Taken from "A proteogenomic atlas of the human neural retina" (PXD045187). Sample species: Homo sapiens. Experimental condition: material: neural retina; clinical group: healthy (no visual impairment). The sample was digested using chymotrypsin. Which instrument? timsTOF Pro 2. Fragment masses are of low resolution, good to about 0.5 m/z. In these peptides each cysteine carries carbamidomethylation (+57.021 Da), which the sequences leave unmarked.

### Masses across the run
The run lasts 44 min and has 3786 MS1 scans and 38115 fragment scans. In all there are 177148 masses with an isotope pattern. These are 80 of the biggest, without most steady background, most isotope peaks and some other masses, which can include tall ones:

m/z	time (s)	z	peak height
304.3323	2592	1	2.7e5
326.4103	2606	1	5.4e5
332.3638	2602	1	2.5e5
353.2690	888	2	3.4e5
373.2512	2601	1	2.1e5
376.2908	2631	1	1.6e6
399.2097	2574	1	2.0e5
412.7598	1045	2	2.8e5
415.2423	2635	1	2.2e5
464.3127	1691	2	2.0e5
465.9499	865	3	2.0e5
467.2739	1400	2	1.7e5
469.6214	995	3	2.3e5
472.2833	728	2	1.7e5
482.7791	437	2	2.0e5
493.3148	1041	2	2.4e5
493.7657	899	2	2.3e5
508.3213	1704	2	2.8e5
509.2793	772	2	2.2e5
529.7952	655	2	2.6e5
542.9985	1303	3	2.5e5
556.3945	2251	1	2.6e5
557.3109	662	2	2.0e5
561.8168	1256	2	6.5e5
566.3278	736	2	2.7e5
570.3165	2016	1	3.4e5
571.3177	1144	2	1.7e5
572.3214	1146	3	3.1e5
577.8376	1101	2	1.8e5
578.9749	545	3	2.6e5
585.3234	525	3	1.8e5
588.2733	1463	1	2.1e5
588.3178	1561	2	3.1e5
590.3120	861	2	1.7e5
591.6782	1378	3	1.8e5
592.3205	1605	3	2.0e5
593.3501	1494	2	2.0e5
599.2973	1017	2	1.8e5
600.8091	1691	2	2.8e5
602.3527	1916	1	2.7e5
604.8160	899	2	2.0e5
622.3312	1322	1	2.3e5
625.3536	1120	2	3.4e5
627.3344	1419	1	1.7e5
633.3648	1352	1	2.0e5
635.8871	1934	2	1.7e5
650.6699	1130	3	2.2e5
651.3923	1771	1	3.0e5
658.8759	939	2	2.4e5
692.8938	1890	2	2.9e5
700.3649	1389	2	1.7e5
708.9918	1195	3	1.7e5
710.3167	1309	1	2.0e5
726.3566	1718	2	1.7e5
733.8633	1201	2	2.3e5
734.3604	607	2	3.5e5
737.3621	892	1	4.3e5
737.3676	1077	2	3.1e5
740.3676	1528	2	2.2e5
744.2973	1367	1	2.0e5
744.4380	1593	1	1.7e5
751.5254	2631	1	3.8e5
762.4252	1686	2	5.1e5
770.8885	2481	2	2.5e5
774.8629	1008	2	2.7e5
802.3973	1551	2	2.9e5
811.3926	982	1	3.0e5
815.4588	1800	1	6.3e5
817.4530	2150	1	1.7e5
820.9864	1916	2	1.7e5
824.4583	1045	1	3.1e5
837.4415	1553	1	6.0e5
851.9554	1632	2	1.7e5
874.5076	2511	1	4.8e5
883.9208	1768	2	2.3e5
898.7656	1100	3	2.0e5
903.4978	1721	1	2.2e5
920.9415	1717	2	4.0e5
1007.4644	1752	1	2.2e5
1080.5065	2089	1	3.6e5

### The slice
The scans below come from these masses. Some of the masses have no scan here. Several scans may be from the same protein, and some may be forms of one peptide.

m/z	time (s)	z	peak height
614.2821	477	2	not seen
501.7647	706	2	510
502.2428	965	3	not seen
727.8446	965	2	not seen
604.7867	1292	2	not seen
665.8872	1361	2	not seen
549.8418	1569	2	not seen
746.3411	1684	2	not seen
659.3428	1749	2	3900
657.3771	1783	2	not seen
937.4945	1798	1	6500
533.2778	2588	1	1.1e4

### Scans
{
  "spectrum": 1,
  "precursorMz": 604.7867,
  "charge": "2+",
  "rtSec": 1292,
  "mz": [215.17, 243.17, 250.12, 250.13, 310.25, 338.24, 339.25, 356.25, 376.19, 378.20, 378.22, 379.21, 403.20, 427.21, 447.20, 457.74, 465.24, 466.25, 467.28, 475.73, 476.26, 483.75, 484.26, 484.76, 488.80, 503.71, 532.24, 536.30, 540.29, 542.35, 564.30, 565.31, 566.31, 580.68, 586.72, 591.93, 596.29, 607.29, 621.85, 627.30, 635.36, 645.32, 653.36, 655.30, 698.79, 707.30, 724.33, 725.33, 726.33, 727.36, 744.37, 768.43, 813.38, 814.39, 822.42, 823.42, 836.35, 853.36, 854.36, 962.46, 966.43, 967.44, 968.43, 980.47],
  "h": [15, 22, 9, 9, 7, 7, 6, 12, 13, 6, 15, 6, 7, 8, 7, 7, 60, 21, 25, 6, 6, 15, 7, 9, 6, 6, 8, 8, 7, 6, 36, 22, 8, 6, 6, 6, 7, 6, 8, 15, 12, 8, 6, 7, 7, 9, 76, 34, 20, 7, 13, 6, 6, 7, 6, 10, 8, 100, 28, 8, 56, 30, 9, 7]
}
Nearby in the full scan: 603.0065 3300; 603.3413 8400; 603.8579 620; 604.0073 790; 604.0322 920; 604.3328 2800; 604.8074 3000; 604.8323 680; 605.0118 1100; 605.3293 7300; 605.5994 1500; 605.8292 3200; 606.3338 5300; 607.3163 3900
ID: ELLECVSKCA
Assignment confidence: near certain
Lower-ranked matches: n/a
Protein: Retinoschisin (RS1, O15537)
Ion assignments:
* 215.17 = a2
* 243.17 = b2
* 250.12 = y2
* 338.24 = b3-H2O
* 356.25 = b3
* 378.22 = y3
* 379.21 = y3 13C
* 427.21 = y7(2+)
* 447.20 = y4-H2O
* 465.24 = y4
* 466.25 = y4 13C
* 467.28 = b4-H2O
* 483.75 = y8(2+)
* 540.29 = y9(2+)
* 564.30 = y5
* 627.30 = b5-H2O
* 645.32 = b5
* 707.30 = y6-NH3
* 724.33 = y6
* 725.33 = y6 13C
* 744.37 = b6
* 813.38 = b7-H2O
* 836.35 = y7-NH3
* 853.36 = y7
* 854.36 = y7 13C
* 966.43 = y8
* 967.44 = y8 13C

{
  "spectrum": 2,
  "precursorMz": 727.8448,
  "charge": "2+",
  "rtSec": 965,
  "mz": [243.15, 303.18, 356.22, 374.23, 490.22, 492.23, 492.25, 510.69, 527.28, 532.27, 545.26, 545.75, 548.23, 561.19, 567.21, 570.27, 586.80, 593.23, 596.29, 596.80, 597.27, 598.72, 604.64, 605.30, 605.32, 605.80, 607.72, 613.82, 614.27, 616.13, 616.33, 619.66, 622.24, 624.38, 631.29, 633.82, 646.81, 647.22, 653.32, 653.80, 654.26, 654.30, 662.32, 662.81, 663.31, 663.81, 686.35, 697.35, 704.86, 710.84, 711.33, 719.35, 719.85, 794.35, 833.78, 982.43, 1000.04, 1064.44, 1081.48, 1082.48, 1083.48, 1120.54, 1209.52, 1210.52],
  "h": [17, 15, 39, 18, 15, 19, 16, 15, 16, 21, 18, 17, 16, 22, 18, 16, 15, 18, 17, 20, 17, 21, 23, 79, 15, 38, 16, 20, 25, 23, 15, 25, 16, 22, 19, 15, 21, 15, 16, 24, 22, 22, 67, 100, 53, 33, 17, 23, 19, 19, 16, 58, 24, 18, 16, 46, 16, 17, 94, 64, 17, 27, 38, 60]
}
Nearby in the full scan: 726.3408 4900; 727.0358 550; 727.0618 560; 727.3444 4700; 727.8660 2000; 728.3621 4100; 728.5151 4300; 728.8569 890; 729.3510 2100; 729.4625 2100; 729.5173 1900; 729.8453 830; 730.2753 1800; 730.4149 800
ID: YGNSDRTSTVQNL
Assignment confidence: near certain
Lower-ranked matches: n/a
Protein: Retinoschisin (RS1, O15537)
Ion assignments:
* 356.22 = y3-H2O
* 374.23 = y3
* 605.30 = b11(2+)
* 662.32 = b12(2+)
* 794.35 = b7
* 982.43 = b9
* 1064.44 = b10-NH3
* 1081.48 = b10
* 1082.48 = b10 13C
* 1120.54 = y10
* 1209.52 = b11

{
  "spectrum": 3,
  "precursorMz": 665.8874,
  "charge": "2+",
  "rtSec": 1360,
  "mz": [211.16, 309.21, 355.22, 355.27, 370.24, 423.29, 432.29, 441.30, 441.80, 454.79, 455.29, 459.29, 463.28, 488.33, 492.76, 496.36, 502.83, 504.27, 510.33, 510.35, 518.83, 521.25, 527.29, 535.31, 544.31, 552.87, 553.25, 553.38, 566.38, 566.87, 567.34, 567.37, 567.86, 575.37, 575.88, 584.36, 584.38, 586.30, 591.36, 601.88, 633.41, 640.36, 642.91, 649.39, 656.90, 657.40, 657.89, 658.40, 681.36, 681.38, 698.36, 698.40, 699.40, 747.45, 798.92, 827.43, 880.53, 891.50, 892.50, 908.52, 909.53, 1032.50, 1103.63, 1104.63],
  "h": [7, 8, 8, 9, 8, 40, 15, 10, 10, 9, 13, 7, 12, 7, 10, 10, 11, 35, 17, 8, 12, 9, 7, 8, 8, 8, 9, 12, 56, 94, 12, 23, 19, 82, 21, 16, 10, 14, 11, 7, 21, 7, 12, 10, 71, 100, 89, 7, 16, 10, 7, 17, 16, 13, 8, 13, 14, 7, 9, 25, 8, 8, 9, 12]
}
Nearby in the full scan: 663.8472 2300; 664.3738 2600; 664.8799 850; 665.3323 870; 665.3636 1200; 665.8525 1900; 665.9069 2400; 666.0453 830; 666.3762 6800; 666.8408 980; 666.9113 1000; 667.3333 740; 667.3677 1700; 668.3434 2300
ID: QVEKVNPIKLY
Assignment confidence: near certain
Lower-ranked matches: n/a
Protein: Synaptic vesicle membrane protein VAT-1 homolog-like (VAT1L, Q9HCJ6)
Ion assignments:
* 211.16 = b2-NH3
* 423.29 = y3
* 454.79 = b8(2+)
* 518.83 = b9(2+)
* 566.38 = b5-H2O
* 575.37 = b10(2+)
* 584.36 = b5
* 601.88 = y10(2+)
* 633.41 = y5
* 656.90 = prec-H2O(2+)
* 681.36 = b6-NH3
* 698.40 = b6
* 747.45 = y6
* 880.53 = a8
* 891.50 = b8-NH3
* 908.52 = b8
* 909.53 = b8 13C
* 1103.63 = y9

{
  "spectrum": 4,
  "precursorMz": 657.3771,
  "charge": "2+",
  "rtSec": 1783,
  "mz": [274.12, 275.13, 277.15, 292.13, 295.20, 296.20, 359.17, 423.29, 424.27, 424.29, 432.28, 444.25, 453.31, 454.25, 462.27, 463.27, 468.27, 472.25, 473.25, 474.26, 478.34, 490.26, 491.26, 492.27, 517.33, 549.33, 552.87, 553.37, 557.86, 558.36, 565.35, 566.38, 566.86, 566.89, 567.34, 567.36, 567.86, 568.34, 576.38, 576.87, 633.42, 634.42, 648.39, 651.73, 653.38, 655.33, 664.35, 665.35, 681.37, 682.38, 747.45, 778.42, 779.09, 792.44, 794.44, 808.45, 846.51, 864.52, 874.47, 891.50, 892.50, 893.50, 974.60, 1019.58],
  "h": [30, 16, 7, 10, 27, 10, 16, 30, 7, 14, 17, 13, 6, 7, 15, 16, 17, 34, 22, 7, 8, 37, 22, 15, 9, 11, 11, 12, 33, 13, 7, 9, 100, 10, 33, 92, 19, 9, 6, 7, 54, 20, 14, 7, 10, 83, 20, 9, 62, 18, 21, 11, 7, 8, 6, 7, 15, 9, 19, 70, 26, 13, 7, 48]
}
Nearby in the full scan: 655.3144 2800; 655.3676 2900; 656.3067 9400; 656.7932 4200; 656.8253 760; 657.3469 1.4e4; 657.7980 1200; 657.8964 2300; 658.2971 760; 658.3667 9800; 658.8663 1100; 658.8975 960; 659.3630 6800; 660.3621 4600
Compared with scan 3, the neutral mass is about 17.02 Da lighter. The peaks in common include scan 3's y3, y5 and y6. Moved by the same mass, divided by the ion's charge: that scan's b5 to 567.36, b6 to 681.37, b8 to 891.50, b10(2+) to 566.86.
ID: [-17.0265]-QVEKVNPIKLY
Assignment confidence: near certain
Lower-ranked matches: n/a
Protein: Synaptic vesicle membrane protein VAT-1 homolog-like (VAT1L, Q9HCJ6)
Ion assignments:
* 277.15 = y2-H2O
* 295.20 = y2
* 423.29 = y3
* 424.27 = y3 13C
* 468.27 = b4
* 549.33 = b5-H2O
* 566.86 = b10(2+)
* 567.36 = b5
* 633.42 = y5
* 634.42 = y5 13C
* 648.39 = prec-H2O(2+)
* 653.38 = a6
* 664.35 = b6-NH3
* 665.35 = b6-NH3 13C
* 681.37 = b6
* 682.38 = b6 13C
* 747.45 = y6
* 778.42 = b7
* 846.51 = y7
* 874.47 = b8-NH3
* 891.50 = b8
* 892.50 = b8 13C
* 974.60 = y8
* 1019.58 = b9

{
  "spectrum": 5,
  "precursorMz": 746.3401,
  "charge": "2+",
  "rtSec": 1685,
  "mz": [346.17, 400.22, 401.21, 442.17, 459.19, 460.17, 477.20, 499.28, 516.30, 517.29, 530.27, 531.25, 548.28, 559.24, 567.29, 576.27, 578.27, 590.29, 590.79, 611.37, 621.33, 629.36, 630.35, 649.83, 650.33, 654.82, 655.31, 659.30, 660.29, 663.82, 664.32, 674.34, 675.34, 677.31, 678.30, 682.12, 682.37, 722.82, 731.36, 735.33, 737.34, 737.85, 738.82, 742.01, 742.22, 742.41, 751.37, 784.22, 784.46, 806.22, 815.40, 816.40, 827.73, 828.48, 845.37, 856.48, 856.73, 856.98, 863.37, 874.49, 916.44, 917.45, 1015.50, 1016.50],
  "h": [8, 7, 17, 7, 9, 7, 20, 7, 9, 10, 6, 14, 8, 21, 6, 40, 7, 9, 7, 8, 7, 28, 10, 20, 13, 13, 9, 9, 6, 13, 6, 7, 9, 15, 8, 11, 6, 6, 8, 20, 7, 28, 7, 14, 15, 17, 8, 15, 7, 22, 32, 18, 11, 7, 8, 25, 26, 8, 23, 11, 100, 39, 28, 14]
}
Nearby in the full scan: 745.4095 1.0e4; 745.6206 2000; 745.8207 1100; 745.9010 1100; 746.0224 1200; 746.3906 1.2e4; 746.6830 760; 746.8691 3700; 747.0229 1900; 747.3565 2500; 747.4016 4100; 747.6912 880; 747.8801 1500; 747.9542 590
ID: GSSNMVTGETKSFF
Assignment confidence: near certain
Lower-ranked matches: n/a
Protein: Synaptic vesicle membrane protein VAT-1 homolog-like (VAT1L, Q9HCJ6)
Ion assignments:
* 346.17 = b4
* 400.22 = y3
* 459.19 = b5-H2O
* 477.20 = b5
* 548.28 = a6
* 559.24 = b6-NH3
* 576.27 = b6
* 611.37 = y5-H2O
* 629.36 = y5
* 630.35 = y5 13C
* 659.30 = b7-H2O
* 674.34 = y12(2+)
* 677.31 = b7
* 678.30 = b7 13C
* 737.34 = prec-H2O(2+)
* 815.40 = y7
* 816.40 = y7 13C
* 845.37 = b9-H2O
* 863.37 = b9
* 916.44 = y8
* 917.45 = y8 13C
* 1015.50 = y9
* 1016.50 = y9 13C

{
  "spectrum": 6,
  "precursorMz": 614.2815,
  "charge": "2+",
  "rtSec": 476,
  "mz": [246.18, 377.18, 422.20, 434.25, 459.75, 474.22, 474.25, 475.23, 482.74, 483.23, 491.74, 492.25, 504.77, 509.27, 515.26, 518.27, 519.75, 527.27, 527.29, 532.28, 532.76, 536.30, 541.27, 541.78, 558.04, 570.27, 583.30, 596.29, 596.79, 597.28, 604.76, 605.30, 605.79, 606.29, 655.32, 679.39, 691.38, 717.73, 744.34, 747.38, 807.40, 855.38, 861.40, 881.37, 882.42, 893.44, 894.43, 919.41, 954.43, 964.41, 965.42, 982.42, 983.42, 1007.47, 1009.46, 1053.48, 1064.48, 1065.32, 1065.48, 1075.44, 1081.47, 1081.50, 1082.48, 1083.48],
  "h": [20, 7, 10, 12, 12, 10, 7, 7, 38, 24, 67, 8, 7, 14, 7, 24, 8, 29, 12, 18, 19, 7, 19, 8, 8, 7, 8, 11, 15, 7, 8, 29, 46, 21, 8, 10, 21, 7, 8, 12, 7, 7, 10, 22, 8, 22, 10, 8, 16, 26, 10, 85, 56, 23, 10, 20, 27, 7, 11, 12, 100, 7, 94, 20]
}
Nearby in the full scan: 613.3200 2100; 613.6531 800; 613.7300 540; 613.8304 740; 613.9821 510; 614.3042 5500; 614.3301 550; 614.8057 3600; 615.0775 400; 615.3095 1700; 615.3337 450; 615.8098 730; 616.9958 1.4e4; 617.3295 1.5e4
Against scan 2, the neutral mass is about 227.13 Da lighter. Recurring here: that scan's b9 and b10. Shifted by that mass, divided by the ion's charge: scan 2's b11(2+) to 491.74 (b9(2+) here), y10 to 893.44 (y8 here).
ID: YGNSDRTSTVQ
Assignment confidence: near certain
Lower-ranked matches: n/a
Protein: Retinoschisin (RS1, O15537)
Ion assignments:
* 246.18 = y2
* 422.20 = b4
* 434.25 = y4
* 491.74 = b9(2+)
* 518.27 = y5-NH3
* 541.27 = b10(2+)
* 605.30 = prec-H2O(2+)
* 691.38 = y6
* 881.37 = b8
* 882.42 = b8 13C
* 893.44 = y8
* 894.43 = y8 13C
* 954.43 = a9
* 964.41 = b9-H2O
* 982.42 = b9
* 983.42 = b9 13C
* 1007.47 = y9
* 1053.48 = a10
* 1064.48 = y10
* 1065.32 = y10 13C
* 1081.47 = b10

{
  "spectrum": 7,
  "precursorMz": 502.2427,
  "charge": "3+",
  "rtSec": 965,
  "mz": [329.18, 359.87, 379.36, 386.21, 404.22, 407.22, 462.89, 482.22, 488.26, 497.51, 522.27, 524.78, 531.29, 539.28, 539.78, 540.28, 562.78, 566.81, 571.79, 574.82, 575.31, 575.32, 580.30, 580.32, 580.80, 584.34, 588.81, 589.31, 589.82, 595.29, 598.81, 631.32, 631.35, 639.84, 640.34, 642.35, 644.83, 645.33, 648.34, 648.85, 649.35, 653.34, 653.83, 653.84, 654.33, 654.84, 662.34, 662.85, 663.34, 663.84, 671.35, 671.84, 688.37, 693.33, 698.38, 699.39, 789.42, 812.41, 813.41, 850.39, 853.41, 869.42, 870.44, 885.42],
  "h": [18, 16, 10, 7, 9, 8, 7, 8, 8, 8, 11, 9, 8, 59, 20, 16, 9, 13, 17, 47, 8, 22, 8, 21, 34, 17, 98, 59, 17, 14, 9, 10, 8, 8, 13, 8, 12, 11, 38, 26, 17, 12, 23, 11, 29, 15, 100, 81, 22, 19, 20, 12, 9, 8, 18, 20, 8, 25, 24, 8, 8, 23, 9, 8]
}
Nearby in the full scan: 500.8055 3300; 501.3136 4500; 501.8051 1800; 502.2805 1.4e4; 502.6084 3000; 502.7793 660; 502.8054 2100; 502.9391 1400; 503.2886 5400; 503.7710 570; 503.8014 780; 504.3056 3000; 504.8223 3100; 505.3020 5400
ID: YKDQTGNNRVFY
Assignment confidence: near certain
Lower-ranked matches: n/a
Protein: Retinoschisin (RS1, O15537)
Ion assignments:
* 329.18 = y2
* 404.22 = b7(2+)
* 407.22 = b3
* 539.28 = b9(2+)
* 584.34 = y4
* 588.81 = b10(2+)
* 662.34 = b11(2+)
* 671.35 = y11(2+)
* 693.33 = b6
* 698.38 = y5
* 812.41 = y6
* 869.42 = y7
* 870.44 = y7 13C

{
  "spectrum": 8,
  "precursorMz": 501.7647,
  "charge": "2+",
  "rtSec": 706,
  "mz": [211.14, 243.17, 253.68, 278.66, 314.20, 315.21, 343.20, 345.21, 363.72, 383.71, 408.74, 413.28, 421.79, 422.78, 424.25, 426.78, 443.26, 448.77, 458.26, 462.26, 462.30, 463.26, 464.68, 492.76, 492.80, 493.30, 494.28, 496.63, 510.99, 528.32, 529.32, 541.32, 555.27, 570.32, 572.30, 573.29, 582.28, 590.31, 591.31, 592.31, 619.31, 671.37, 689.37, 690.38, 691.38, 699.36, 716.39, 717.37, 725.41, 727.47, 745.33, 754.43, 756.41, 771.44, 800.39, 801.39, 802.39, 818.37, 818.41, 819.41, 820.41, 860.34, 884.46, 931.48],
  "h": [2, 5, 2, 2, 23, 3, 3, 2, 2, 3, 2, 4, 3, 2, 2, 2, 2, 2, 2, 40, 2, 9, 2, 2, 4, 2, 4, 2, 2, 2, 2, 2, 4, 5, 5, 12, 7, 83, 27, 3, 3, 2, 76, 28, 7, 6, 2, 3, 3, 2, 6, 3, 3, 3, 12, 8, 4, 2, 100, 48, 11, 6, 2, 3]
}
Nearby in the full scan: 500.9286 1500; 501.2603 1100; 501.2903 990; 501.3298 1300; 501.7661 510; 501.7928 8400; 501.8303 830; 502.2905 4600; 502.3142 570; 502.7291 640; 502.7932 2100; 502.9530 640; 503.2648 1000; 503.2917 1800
ID: ALEVQGRET
Assignment confidence: very likely
Lower-ranked matches: n/a
Ion assignments:
* 314.20 = b3
* 345.21 = y6(2+)
* 413.28 = b4
* 462.26 = y4
* 492.80 = prec-H2O(2+)
* 541.32 = b5
* 570.32 = a6
* 572.30 = y5-H2O
* 573.29 = y5-NH3
* 590.31 = y5
* 591.31 = y5 13C
* 671.37 = y6-H2O
* 689.37 = y6
* 690.38 = y6 13C
* 754.43 = b7
* 800.39 = y7-H2O
* 818.41 = y7
* 819.41 = y7 13C
* 931.48 = y8

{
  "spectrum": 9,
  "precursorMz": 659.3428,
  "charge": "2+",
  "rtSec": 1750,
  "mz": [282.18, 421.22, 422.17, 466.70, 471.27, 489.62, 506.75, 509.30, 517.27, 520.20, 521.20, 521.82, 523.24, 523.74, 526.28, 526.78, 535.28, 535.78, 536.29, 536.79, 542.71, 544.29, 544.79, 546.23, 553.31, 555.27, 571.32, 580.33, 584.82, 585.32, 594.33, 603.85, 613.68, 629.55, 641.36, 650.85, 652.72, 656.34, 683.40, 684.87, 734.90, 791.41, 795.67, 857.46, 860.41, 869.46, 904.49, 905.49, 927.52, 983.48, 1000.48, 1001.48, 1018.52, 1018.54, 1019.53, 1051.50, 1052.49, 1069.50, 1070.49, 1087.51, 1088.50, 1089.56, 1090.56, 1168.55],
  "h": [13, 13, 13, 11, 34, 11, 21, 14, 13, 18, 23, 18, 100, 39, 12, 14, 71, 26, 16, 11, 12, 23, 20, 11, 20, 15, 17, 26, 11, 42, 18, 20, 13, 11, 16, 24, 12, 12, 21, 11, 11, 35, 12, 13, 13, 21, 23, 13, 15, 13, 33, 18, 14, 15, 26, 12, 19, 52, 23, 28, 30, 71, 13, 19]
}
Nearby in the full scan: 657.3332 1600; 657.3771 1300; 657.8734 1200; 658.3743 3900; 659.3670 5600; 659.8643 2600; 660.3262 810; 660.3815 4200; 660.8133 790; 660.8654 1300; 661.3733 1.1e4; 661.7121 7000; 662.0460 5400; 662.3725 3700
ID: EVANLREGMSVL
Assignment confidence: near certain
Lower-ranked matches: n/a
Protein: Synaptic vesicle membrane protein VAT-1 homolog-like (VAT1L, Q9HCJ6)
Ion assignments:
* 282.18 = b3-H2O
* 509.30 = b5-H2O
* 683.40 = b6
* 791.41 = y7
* 869.46 = b8
* 904.49 = y8
* 905.49 = y8 13C
* 983.48 = b9-NH3
* 1000.48 = b9
* 1018.54 = y9
* 1069.50 = b10-H2O
* 1087.51 = b10
* 1089.56 = y10
* 1090.56 = y10 13C
* 1168.55 = b11-H2O

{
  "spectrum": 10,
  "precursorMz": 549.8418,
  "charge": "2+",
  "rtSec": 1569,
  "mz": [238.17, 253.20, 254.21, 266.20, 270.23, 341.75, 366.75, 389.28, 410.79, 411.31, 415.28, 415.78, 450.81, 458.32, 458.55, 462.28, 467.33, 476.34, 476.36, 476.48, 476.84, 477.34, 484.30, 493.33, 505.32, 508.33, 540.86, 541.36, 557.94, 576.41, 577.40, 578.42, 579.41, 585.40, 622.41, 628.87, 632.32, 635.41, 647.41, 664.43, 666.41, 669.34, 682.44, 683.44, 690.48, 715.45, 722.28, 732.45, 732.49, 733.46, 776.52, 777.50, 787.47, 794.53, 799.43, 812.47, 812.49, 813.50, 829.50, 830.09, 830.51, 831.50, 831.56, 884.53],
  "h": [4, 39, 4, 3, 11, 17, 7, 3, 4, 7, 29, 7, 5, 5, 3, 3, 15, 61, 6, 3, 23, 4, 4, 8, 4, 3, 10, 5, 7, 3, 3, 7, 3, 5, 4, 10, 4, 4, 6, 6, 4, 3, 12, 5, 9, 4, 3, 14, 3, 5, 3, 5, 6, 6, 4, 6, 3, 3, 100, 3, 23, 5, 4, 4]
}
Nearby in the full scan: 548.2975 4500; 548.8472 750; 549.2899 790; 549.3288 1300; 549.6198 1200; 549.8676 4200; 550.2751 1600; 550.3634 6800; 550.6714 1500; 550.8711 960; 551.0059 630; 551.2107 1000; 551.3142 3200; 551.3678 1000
ID: LRPPIISRF
Assignment confidence: near certain
Lower-ranked matches: n/a
Protein: Retinoschisin (RS1, O15537)
Ion assignments:
* 253.20 = b2-NH3
* 270.23 = b2
* 415.28 = y7(2+)
* 467.33 = b8(2+)
* 493.33 = y8(2+)
* 505.32 = y4-NH3
* 540.86 = prec-H2O(2+)
* 577.40 = b5
* 635.41 = y5
* 690.48 = b6
* 715.45 = y6-NH3
* 732.45 = y6
* 777.50 = b7
* 812.47 = y7-NH3
* 829.50 = y7

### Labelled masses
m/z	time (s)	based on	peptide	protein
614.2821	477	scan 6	YGNSDRTSTVQ	RS1
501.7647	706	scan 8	ALEVQGRET	-
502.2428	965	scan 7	YKDQTGNNRVFY	RS1
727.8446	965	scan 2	YGNSDRTSTVQNL	RS1
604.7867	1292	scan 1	ELLECVSKCA	RS1
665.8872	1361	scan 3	QVEKVNPIKLY	VAT1L
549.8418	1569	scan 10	LRPPIISRF	RS1
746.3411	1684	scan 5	GSSNMVTGETKSFF	VAT1L
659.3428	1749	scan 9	EVANLREGMSVL	VAT1L
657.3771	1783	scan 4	[-17.0265]-QVEKVNPIKLY	VAT1L
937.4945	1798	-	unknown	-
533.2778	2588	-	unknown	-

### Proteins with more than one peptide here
- Scans 1, 2, 6, 7 and 10: 5 peptides of Retinoschisin (RS1, O15537). These scans cover residues 166-198 and 215-224 of its 224 residues.
- Scans 3, 4, 5 and 9: 3 peptides of Synaptic vesicle membrane protein VAT-1 homolog-like (VAT1L, Q9HCJ6). These scans cover residues 174-185, 276-289 and 297-307 of its 419 residues.